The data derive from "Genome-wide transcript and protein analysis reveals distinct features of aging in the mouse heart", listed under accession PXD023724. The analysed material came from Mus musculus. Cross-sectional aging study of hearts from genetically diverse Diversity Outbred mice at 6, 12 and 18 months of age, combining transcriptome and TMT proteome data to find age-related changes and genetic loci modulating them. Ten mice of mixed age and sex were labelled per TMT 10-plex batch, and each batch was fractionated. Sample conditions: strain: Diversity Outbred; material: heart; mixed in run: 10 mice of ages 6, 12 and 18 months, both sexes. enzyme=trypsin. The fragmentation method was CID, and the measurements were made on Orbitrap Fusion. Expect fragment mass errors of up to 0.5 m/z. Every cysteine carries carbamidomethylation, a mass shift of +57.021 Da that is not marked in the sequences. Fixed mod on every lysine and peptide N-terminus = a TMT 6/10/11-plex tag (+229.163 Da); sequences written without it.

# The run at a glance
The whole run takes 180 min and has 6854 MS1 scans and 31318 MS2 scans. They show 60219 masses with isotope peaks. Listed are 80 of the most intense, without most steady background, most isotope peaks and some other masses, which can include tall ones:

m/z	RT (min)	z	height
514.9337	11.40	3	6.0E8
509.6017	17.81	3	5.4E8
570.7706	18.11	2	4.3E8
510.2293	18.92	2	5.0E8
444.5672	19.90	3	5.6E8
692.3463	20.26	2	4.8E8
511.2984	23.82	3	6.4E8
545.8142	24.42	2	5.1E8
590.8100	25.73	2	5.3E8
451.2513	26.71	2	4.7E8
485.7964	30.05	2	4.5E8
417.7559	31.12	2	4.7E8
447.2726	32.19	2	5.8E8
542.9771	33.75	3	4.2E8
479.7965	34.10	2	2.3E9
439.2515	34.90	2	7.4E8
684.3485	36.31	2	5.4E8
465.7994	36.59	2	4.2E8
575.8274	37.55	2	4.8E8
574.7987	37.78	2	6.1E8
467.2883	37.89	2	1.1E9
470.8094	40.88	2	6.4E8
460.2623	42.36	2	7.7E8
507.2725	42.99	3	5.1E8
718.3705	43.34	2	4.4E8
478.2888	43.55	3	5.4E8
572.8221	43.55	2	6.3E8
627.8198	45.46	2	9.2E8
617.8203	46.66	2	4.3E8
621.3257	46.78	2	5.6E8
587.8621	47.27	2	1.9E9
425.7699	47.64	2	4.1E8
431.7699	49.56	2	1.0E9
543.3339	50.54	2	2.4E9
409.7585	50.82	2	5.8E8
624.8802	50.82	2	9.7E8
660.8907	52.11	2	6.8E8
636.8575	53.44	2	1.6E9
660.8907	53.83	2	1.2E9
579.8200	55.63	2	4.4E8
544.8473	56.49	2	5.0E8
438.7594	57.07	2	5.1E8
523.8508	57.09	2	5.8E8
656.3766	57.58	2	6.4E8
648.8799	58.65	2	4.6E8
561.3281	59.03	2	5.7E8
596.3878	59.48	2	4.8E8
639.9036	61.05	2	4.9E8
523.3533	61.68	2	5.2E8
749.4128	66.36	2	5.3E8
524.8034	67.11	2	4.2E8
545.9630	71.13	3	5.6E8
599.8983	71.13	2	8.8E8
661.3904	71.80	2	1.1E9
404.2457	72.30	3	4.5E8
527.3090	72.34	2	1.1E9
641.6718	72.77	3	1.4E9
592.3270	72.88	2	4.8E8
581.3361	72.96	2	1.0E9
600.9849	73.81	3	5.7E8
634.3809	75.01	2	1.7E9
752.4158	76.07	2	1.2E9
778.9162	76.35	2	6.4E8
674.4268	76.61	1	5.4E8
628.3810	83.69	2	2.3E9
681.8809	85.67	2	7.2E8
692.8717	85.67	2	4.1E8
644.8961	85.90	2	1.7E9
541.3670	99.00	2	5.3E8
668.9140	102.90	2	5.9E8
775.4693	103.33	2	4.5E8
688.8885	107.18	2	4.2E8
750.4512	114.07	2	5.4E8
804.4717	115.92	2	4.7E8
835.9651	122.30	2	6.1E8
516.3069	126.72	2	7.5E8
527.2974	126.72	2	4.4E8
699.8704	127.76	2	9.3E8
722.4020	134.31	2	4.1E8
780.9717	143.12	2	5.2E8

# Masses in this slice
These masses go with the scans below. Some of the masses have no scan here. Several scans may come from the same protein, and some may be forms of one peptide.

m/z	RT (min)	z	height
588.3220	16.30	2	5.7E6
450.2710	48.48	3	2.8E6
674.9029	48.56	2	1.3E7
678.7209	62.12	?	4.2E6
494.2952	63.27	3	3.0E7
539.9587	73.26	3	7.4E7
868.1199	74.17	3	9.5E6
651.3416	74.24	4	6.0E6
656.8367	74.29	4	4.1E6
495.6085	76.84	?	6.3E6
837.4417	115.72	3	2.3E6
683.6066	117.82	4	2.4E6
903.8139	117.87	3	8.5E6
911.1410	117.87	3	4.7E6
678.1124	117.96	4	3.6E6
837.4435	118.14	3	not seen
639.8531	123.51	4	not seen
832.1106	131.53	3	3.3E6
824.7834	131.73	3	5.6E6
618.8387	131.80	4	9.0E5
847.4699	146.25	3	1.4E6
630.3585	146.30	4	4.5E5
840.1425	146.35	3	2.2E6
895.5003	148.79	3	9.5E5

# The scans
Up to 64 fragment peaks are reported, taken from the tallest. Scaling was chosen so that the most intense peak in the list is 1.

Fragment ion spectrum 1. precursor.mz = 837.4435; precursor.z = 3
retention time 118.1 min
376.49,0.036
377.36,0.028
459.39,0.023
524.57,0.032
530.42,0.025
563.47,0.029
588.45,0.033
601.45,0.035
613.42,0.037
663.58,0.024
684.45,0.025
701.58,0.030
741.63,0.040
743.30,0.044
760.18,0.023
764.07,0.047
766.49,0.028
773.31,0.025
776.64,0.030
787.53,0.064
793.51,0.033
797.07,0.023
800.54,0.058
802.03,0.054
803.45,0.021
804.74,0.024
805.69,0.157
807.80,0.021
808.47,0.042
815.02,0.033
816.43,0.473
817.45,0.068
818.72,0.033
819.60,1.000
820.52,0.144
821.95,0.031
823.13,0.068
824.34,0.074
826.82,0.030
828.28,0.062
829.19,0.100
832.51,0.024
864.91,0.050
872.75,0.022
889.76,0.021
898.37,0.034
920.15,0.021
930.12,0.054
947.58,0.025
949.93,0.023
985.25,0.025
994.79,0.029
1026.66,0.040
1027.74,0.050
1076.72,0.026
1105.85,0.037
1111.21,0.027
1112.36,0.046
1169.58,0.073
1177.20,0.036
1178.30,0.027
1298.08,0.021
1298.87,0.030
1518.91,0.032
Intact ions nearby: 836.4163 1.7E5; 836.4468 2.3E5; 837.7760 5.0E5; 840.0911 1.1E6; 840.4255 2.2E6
Sequence: AVNVAGVGEPGEVTDVIEM(ox)K + a sodium ion in place of a proton (+21.982 Da) (site open) (0.40)
From: Titin (Ttn, A2ASS6), if the peptide is right
Ion assignments: y1 376.49, b4 613.42, b5 684.45, b6 741.63, b17++ 930.12, b18++ 994.79, b9 1026.66

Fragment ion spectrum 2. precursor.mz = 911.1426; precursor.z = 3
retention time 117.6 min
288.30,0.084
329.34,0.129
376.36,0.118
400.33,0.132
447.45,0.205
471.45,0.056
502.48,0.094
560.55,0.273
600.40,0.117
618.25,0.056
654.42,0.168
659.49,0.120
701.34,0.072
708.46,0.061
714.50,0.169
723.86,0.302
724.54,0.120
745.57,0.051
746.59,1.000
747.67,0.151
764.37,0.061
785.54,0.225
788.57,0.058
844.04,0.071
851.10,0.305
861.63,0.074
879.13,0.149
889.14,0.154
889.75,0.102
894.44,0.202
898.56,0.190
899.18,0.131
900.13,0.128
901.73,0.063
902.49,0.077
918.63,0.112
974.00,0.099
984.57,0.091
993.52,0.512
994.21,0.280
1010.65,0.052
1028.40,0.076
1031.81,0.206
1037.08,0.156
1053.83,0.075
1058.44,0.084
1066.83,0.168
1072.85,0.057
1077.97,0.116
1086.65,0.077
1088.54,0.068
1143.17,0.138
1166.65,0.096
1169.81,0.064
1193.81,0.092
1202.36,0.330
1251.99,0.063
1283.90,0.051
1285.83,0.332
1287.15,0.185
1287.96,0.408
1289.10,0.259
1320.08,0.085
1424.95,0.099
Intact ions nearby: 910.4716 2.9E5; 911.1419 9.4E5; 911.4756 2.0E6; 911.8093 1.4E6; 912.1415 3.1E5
Sequence: VAAENAIGQSDYTEIGDSVLAK and a sodium ion in place of a proton (+21.982 Da), position not fixed by the fragments (0.90)
From: Titin (Ttn, A2ASS6)
Ion assignments: b1 329.34, y1 376.36, b2 400.33, y2 447.45, b3 471.45, y3 560.55, b4 600.40, y4 659.49, b5 714.50, y11++ 723.86, y5 746.59, y5 isotope 747.67, b6 785.54, b14++ 851.10, y6 861.63, y14++ 889.14, b7 898.56, y7-NH3 901.73, y7 918.63, y16++ 974.00, b17-H2O++ 984.57, b17++ 993.52, y8 1031.81, b18++ 1037.08, y18++ 1066.83, b19++ 1086.65, b20++ 1143.17, y20++ 1166.65, b21-H2O++ 1169.81, y21++ 1202.36, y10 1283.90, b11 1285.83

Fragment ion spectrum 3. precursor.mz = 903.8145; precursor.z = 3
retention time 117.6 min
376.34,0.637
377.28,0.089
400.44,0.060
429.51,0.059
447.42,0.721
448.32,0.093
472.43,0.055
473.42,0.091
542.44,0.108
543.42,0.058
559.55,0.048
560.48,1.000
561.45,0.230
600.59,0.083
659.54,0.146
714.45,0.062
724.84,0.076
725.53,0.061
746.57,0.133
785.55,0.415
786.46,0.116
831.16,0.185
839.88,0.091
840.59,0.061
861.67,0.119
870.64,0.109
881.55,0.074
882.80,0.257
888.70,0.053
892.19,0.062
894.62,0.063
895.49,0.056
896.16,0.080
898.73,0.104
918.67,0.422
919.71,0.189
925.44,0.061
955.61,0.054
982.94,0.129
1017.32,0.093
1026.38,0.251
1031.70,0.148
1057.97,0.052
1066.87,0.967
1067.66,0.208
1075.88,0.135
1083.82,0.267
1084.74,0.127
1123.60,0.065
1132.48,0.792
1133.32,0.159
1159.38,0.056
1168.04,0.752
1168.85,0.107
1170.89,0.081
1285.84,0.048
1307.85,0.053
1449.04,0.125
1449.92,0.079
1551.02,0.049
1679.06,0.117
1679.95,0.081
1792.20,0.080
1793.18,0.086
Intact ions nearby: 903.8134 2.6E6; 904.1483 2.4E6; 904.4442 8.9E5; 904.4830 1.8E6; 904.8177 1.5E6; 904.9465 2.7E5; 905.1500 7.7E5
Against scan 2, the neutral mass is about 21.98 Da lighter. Recurring here: scan 2's y1, y2, y3, y4, y5, y6, y7 and y8. Moved by the same mass, divided by the ion's charge: that scan's b14++ to 839.88, b17++ to 982.94, b18++ to 1026.38, b19++ to 1075.88, b20++ to 1132.48.
Sequence: VAAENAIGQSDYTEIGDSVLAK (0.99)
From: Titin (Ttn, A2ASS6)
Ion assignments: y1 376.34, y1 isotope 377.28, b2 400.44, y2 447.42, y2 isotope 448.32, y3-H2O or b9++ 542.44, y3 560.48, y3 isotope 561.45, b4 600.59, y4 659.54, b5 714.45, b12++ 724.84, y5 746.57, b6 785.55, b6 isotope 786.46, b14-H2O++ 831.16, b14++ 839.88, y6 861.67, a7 870.64, b7-NH3 881.55, b7 898.73, y7 918.67, y7 isotope 919.71, b8 955.61, b17++ 982.94, b18-H2O++ 1017.32, b18++ 1026.38, y8 1031.70, b19-H2O++ 1066.87, b19++ 1075.88, b9 1083.82, b9 isotope 1084.74, b20++ 1132.48, b21++ 1168.04, b11 1285.84

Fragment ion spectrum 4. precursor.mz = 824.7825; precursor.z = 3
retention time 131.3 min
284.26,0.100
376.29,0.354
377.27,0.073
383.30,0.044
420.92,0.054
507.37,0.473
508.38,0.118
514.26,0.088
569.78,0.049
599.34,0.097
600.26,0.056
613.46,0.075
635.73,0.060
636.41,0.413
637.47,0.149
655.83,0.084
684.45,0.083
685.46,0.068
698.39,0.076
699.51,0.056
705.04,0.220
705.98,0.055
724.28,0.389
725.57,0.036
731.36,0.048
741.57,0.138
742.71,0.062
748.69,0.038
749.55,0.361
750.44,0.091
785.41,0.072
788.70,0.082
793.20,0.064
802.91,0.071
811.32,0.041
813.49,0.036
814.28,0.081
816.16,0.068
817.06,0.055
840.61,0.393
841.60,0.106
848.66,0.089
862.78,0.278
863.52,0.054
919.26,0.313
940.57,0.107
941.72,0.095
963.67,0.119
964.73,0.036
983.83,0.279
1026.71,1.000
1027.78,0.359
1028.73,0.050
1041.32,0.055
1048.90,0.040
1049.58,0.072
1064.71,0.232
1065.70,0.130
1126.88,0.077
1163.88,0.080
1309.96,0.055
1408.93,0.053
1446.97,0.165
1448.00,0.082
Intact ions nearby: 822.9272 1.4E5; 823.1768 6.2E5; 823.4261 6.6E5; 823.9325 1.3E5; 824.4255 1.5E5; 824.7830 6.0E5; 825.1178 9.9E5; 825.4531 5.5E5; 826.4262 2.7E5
Sequence: AVNVAGVGEPGEVTDVIEMK (0.99)
From: Titin (Ttn, A2ASS6)
Ion assignments: y1 376.29, y1 isotope 377.27, y2 507.37, y2 isotope 508.38, b4 613.46, y3 636.41, y3 isotope 637.47, b12++ 655.83, b5 684.45, b13++ 705.04, y11++ 724.28, b6 741.57, b6 isotope 742.71, y4 749.55, y4 isotope 750.44, y12++ 788.70, b7 840.61, b7 isotope 841.60, y5 848.66, b16++ 862.78, b17++ 919.26, y6 963.67, y6 isotope 964.73, b18++ 983.83, b9 1026.71, b9 isotope 1027.78, y7 1064.71, y7 isotope 1065.70, y8 1163.88, b13 1408.93, y11 1446.97, y11 isotope 1448.00

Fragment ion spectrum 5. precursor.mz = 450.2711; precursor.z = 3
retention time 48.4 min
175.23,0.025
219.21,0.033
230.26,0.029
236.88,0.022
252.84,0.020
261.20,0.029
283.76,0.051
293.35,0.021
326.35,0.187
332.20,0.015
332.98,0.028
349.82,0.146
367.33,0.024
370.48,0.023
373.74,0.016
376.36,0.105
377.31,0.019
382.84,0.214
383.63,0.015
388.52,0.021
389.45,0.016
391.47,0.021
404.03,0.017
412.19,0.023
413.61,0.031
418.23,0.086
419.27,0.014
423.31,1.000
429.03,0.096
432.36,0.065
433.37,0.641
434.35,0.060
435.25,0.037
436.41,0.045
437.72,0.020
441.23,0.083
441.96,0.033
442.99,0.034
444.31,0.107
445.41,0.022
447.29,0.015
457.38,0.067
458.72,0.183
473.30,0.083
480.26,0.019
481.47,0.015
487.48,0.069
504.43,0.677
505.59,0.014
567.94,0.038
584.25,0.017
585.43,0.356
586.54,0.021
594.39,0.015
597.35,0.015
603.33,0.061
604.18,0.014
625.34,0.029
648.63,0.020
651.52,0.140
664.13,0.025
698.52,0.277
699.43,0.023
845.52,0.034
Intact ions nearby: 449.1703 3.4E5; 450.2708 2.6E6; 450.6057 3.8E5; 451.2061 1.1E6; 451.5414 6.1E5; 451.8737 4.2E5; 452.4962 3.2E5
Sequence: GGIQIM(ox)AGK (0.99)
From: Titin (Ttn, A2ASS6)
Ion assignments: b4++ 293.35, y4++ or b2-H2O 326.35, b5++ 349.82, y1 376.36, y1 isotope 377.31, y5++ 382.84, b6++ 423.31, y2 433.37, y2 isotope 434.35, parent-H2O+++ 444.31, b3 457.38, b7++ 458.72, y3 504.43, y3 isotope 505.59, b4 585.43, b4 isotope 586.54, y4 651.52, b5 698.52, b5 isotope 699.43, b6 845.52

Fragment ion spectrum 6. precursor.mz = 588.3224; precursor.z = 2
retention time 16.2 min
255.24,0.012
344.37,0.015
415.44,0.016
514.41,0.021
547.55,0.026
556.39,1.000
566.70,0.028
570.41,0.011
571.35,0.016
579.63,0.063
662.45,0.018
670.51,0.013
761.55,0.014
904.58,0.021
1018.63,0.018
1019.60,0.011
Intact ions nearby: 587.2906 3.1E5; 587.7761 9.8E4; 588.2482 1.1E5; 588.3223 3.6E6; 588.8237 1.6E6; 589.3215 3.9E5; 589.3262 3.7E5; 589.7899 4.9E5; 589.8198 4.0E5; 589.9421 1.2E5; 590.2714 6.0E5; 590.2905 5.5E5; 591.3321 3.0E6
Sequence: NAVGVSM(ox)PR (0.90)
From: Titin (Ttn, A2ASS6)
Ion assignments: b3 514.41, parent-H2O++ 579.63, b5 670.51, b7 904.58

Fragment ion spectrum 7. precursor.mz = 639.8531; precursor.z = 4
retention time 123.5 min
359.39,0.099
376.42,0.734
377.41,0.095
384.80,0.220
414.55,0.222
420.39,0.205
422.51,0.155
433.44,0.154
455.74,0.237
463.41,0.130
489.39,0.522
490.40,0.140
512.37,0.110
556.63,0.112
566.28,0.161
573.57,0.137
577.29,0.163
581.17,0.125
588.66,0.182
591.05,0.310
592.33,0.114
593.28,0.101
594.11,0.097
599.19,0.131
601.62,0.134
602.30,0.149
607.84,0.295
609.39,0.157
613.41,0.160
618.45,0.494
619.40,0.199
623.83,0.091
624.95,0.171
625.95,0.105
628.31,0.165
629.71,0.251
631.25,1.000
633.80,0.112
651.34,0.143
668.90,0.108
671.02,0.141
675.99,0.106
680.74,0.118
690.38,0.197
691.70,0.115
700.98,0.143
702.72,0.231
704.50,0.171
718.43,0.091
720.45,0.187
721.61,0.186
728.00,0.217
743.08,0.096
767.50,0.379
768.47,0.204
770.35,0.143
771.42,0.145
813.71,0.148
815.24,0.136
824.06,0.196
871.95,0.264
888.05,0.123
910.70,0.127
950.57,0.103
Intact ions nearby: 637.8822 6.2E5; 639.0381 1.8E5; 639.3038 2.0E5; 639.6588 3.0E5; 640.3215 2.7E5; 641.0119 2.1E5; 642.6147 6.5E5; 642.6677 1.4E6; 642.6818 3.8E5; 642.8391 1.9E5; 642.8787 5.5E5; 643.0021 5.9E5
Sequence: ALPQEAAIETTAISSSM(ox)VIK with a sodium ion in place of a proton (+21.982 Da); the site is not settled (0.90)
From: Titin (Ttn, A2ASS6)
Ion assignments: y1 376.42, y1 isotope 377.41, b2 414.55, y2 489.39, y2 isotope 490.40, y3 588.66, y9++ 591.05, y12++ 767.50, y13++ 824.06, b7 910.70

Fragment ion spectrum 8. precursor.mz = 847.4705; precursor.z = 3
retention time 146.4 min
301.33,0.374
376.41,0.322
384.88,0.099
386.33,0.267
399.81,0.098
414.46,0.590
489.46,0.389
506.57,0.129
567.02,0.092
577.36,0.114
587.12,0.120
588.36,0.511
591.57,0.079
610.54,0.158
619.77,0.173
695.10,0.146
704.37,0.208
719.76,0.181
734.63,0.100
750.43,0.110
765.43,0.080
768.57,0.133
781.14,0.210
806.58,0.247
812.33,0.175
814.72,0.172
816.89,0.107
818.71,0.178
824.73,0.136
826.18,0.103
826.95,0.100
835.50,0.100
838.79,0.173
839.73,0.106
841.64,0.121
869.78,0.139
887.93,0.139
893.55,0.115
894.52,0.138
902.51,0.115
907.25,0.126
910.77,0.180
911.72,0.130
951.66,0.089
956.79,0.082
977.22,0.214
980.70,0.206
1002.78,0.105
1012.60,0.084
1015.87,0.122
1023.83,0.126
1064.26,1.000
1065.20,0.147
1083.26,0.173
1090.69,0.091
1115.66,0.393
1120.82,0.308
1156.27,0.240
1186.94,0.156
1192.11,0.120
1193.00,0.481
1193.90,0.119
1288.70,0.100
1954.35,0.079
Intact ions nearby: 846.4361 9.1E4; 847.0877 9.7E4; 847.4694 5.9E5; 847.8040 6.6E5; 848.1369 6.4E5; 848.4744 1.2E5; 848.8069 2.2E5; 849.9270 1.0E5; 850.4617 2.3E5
Sequence: no confident match

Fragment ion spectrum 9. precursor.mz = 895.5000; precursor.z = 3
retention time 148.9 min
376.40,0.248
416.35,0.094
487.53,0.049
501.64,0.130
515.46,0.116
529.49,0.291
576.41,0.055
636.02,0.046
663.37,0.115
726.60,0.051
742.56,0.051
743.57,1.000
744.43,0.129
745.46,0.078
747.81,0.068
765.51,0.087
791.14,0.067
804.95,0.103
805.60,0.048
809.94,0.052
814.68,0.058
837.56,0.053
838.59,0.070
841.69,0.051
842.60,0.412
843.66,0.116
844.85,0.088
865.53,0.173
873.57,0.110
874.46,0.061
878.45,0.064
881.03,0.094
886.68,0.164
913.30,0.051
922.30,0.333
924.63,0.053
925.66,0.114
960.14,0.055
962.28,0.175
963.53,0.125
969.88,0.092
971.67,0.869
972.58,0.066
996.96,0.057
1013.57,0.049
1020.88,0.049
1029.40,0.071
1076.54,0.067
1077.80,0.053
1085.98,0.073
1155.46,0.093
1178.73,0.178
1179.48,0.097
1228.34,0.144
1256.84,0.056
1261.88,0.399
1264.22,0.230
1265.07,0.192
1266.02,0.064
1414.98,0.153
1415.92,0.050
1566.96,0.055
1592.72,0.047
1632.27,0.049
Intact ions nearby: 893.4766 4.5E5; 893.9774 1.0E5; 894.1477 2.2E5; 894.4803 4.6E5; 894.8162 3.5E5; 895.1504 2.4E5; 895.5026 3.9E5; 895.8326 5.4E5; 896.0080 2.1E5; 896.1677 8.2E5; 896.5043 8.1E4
Sequence: VSVLDVPGPPGPIEISNVSAEK and a sodium ion in place of a proton (+21.982 Da), position not fixed by the fragments (0.90)
From: Titin (Ttn, A2ASS6)
Ion assignments: y1 376.40, b2 416.35, b3 515.46, y3 576.41, y4 663.37, b5 743.57, b5 isotope 744.43, b14++ 804.95, a6 814.68, b6 842.60, b6 isotope 843.66, y15++ 873.57, y16++ 922.30, b17++ 962.28, y17++ 971.67, y18++ 1029.40, b21++ 1155.46, y21++ 1178.73

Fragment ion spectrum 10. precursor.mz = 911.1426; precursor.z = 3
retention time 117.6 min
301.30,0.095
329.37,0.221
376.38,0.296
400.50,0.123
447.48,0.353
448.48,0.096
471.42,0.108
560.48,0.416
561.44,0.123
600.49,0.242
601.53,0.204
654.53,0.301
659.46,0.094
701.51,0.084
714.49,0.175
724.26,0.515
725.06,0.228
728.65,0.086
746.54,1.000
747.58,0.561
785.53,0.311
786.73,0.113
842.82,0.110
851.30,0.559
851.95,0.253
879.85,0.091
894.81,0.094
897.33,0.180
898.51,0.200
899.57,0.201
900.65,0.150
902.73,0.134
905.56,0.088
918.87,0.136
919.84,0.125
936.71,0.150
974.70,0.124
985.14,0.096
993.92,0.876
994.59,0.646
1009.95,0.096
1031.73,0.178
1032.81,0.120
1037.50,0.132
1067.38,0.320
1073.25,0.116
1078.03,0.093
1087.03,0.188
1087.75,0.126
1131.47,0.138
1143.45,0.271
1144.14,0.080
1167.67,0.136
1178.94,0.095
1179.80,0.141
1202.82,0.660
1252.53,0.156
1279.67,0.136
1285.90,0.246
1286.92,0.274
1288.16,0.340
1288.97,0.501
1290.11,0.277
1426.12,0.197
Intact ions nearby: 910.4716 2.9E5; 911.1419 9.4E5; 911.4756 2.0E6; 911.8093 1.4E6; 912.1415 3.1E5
Same precursor as scan 2 and at about the same time. Recurring here: that scan's b20++, y1, y2, y3, y4, y5, y8 and y11++.
Sequence: VAAENAIGQSDYTEIGDSVLAK + a sodium ion in place of a proton (+21.982 Da) (site open) (0.90)
From: Titin (Ttn, A2ASS6)
Ion assignments: a1 301.30, b1 329.37, y1 376.38, b2 400.50, y2 447.48, y2 isotope 448.48, b3 471.42, y3 560.48, y3 isotope 561.44, b4 600.49, y4 659.46, b5 714.49, y11++ 724.26, y5 746.54, y5 isotope 747.58, b6 785.53, b14++ 851.30, b15-H2O++ or b7 898.51, parent-H2O+++ 905.56, b17++ 993.92, y17++ 1009.95, y8 1031.73, y8 isotope 1032.81, y19++ 1131.47, b20++ 1143.45, b21++ 1178.94, b11 1285.90

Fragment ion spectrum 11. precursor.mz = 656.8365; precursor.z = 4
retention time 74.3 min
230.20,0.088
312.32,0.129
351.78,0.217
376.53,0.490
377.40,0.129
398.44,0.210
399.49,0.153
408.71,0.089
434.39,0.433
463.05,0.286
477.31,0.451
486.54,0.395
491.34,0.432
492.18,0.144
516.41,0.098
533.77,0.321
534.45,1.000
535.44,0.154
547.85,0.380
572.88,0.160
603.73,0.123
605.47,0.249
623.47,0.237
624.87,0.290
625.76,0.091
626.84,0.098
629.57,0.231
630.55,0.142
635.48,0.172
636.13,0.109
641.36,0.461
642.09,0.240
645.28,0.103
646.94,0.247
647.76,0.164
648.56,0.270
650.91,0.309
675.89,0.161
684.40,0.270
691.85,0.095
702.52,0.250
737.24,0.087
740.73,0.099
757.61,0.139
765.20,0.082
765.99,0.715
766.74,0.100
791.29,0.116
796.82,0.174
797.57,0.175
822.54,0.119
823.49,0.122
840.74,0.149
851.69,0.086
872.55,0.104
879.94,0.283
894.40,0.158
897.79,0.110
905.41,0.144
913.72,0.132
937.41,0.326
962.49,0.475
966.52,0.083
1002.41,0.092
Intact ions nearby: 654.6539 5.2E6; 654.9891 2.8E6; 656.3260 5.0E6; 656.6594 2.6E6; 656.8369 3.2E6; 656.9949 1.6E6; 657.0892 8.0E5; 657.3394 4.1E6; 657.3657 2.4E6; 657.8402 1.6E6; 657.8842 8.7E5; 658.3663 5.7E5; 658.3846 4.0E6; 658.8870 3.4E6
Sequence: not identified

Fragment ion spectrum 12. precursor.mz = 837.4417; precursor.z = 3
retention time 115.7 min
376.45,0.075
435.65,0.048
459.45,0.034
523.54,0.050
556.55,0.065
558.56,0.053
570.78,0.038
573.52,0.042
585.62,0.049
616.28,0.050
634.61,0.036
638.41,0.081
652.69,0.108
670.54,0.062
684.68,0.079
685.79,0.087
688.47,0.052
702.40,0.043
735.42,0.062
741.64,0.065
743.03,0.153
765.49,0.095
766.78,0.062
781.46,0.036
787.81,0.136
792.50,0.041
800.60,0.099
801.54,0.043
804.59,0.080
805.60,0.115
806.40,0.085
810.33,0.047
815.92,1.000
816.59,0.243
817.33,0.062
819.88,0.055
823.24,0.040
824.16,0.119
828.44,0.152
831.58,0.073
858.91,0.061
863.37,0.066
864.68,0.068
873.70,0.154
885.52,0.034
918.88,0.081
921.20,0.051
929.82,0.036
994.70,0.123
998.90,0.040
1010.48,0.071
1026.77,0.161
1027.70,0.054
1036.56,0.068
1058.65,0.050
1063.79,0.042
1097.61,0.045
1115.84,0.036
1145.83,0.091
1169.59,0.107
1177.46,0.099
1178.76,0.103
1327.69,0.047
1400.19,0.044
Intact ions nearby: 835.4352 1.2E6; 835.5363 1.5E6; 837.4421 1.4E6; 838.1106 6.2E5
Sequence: AVNVAGVGEPGEVTDVIEM(ox)K, carrying a sodium ion in place of a proton (+21.982 Da) at an undetermined site (0.40)
From: Titin (Ttn, A2ASS6), if the peptide is right
Ion assignments: y1 376.45, y2 523.54, y3 652.69, b5 684.68, y10-H2O++ 685.79, b6 741.64, y11++ 743.03, y4 765.49, b15++ 824.16, y5 864.68, b16++ 873.70, y14++ 885.52, b18++ 994.70, b9 1026.77, b9 isotope 1027.70

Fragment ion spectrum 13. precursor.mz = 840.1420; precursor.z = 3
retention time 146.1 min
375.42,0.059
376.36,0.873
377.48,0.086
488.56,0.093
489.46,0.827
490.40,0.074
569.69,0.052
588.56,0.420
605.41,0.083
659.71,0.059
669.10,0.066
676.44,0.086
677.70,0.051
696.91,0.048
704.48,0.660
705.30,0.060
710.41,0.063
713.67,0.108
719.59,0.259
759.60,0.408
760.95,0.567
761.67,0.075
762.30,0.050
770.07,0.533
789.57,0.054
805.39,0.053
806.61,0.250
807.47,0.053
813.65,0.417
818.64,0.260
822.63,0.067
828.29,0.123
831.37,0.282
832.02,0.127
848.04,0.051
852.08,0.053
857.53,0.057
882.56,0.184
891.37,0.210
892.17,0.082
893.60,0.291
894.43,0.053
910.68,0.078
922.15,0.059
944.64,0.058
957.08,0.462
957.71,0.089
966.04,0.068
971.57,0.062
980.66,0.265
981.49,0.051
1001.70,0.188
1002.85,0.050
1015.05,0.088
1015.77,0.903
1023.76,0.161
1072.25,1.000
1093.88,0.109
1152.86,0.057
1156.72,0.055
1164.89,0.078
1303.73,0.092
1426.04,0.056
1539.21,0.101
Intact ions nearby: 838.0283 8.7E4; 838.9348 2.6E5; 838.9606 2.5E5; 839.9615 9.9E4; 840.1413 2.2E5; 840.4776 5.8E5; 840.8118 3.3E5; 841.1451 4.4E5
Compared with scan 7, the neutral mass is about 37.98 Da lighter. Recurring here: that scan's b7, y1, y2 and y3.
Sequence: ALPQEAAIETTAISSSMVIK (0.99)
From: Titin (Ttn, A2ASS6)
Ion assignments: y1 376.36, y1 isotope 377.48, y2 489.46, y2 isotope 490.40, y3 588.56, b11-H2O++ 669.10, b12-H2O++ 704.48, b12++ 713.67, y4 719.59, b13-H2O++ 760.95, b13++ 770.07, y5-NH3 789.57, y5 806.61, y5 isotope 807.47, b14++ 813.65, b6-NH3 822.63, b15-H2O++ 848.04, a7 882.56, y6 893.60, y6 isotope 894.43, b7 910.68, b17-H2O++ 957.08, b17++ 966.04, y7 980.66, y7 isotope 981.49, b18++ 1015.77, b8 1023.76, b19++ 1072.25, y8 1093.88, b9 1152.86, y9 1164.89

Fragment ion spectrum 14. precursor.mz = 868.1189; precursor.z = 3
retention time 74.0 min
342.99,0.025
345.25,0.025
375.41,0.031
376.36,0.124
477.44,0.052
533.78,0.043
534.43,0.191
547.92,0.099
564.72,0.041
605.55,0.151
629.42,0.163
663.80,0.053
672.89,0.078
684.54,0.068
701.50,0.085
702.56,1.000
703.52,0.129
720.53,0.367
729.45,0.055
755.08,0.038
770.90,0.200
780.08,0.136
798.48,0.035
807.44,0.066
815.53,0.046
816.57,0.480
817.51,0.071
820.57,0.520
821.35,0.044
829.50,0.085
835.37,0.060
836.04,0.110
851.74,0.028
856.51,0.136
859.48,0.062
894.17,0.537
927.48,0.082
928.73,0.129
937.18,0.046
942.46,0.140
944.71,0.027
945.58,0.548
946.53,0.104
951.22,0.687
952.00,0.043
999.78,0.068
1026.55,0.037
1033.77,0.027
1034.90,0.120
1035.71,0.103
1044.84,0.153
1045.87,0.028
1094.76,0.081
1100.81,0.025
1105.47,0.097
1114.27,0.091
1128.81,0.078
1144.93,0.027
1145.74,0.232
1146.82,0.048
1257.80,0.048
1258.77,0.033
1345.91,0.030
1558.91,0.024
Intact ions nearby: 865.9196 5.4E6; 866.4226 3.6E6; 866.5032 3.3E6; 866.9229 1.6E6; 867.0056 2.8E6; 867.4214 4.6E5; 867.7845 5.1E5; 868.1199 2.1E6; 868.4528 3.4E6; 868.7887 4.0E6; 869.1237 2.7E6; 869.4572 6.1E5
Sequence: NAAHEDGGIYSLTVENPAGTK (0.99)
From: Titin (Ttn, A2ASS6)
Ion assignments: y1 376.36, y2 477.44, y3 534.43, b9++ 547.92, y4 605.55, b10++ 629.42, b11++ 672.89, y5-H2O 684.54, y5 702.56, y5 isotope 703.52, b12-H2O++ 720.53, b12++ 729.45, y12++ 755.08, b13-H2O++ 770.90, b13++ 780.08, y6-H2O 798.48, y6 816.57, y6 isotope 817.51, b14-H2O++ 820.57, b14++ 829.50, b15++ 894.17, y7 945.58, y7 isotope 946.53, b16++ 951.22, b17++ 999.78, b18++ 1034.90, y8 1044.84, y8 isotope 1045.87, y19++ or b9 1094.76, b20-H2O++ or b20-NH3++ 1105.47, b20++ 1114.27, y9 1145.74, y9 isotope 1146.82, b10 1257.80, y11 1345.91, b13 1558.91

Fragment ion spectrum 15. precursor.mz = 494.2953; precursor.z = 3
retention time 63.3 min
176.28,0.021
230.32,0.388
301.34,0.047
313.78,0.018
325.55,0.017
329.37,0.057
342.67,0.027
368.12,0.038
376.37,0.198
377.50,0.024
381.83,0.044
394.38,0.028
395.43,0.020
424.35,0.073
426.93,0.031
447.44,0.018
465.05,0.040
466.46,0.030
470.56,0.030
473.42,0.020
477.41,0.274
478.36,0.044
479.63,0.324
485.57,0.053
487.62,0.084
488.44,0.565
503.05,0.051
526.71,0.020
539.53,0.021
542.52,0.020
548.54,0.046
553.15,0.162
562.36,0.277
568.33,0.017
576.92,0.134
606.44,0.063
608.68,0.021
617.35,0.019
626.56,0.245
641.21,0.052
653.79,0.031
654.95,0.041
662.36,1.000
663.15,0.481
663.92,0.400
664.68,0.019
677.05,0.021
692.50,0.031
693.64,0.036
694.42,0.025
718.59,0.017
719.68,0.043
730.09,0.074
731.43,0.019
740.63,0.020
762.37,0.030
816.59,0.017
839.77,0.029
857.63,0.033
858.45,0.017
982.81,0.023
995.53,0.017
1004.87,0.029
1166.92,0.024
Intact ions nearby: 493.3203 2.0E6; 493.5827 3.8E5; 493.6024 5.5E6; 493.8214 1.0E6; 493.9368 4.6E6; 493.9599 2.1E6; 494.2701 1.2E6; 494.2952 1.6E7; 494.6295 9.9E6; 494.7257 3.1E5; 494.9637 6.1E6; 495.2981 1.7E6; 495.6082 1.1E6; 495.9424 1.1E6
Sequence: not identified

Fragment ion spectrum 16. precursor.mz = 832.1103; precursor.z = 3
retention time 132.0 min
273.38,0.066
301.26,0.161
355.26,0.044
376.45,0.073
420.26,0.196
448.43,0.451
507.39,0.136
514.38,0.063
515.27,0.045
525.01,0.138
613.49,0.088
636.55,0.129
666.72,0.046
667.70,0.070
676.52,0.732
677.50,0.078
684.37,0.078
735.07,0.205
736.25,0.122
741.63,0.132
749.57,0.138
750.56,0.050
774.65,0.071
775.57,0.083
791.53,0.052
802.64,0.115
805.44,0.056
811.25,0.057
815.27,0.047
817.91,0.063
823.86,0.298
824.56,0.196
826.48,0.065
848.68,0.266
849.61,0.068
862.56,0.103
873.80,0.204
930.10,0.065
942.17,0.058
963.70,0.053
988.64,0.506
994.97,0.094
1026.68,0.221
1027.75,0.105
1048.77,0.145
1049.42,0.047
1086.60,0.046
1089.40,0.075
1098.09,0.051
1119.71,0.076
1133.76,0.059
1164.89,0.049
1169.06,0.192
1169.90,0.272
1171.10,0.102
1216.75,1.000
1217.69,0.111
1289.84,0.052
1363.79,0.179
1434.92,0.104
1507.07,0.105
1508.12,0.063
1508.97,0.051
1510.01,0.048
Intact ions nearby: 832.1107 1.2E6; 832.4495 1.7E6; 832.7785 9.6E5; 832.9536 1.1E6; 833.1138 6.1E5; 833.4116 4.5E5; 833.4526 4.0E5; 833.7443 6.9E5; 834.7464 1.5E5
Sequence: unidentified

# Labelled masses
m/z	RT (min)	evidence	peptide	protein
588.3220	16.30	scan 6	NAVGVSM(ox)PR	Ttn
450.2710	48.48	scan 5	GGIQIM(ox)AGK	Ttn
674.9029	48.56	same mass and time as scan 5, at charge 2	GGIQIM(ox)AGK	Ttn
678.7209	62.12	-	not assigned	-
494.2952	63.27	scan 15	not assigned	-
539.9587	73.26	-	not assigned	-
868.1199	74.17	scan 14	NAAHEDGGIYSLTVENPAGTK	Ttn
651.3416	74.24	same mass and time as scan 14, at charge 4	NAAHEDGGIYSLTVENPAGTK	Ttn
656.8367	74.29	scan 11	not assigned	-
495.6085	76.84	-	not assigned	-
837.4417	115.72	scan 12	AVNVAGVGEPGEVTDVIEM(ox)K, carrying a sodium ion in place of a proton (+21.982 Da) at an undetermined site (only a guess)	Ttn, if the peptide is right
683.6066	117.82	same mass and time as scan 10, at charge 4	VAAENAIGQSDYTEIGDSVLAK and a sodium ion in place of a proton (+21.982 Da), position not fixed by the fragments	Ttn
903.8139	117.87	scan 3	VAAENAIGQSDYTEIGDSVLAK	Ttn
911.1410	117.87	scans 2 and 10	VAAENAIGQSDYTEIGDSVLAK and a sodium ion in place of a proton (+21.982 Da), position not fixed by the fragments	Ttn
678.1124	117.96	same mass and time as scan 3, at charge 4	VAAENAIGQSDYTEIGDSVLAK	Ttn
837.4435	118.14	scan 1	AVNVAGVGEPGEVTDVIEM(ox)K with a sodium ion in place of a proton (+21.982 Da); the site is not settled (only a guess)	Ttn, if the peptide is right
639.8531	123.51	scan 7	ALPQEAAIETTAISSSM(ox)VIK plus a sodium ion in place of a proton (+21.982 Da), site not determined	Ttn
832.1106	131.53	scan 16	not assigned	-
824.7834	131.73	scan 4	AVNVAGVGEPGEVTDVIEMK	Ttn
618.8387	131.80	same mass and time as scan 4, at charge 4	AVNVAGVGEPGEVTDVIEMK	Ttn
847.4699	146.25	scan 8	not assigned	-
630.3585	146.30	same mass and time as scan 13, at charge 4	ALPQEAAIETTAISSSMVIK	Ttn
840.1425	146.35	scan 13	ALPQEAAIETTAISSSMVIK	Ttn
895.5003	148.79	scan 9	VSVLDVPGPPGPIEISNVSAEK plus a sodium ion in place of a proton (+21.982 Da), site not determined	Ttn

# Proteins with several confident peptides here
- Scans 2, 3, 4, 5, 6, 7, 9, 10, 13 and 14: 7 peptides of Titin (Ttn, A2ASS6). These scans cover residues 15946-15967, 16901-16909, 18286-18305, 18353-18372, 19067-19087, 20666-20674 and 22256-22277 of its 35213 residues. Scans 1 and 12 may belong here too.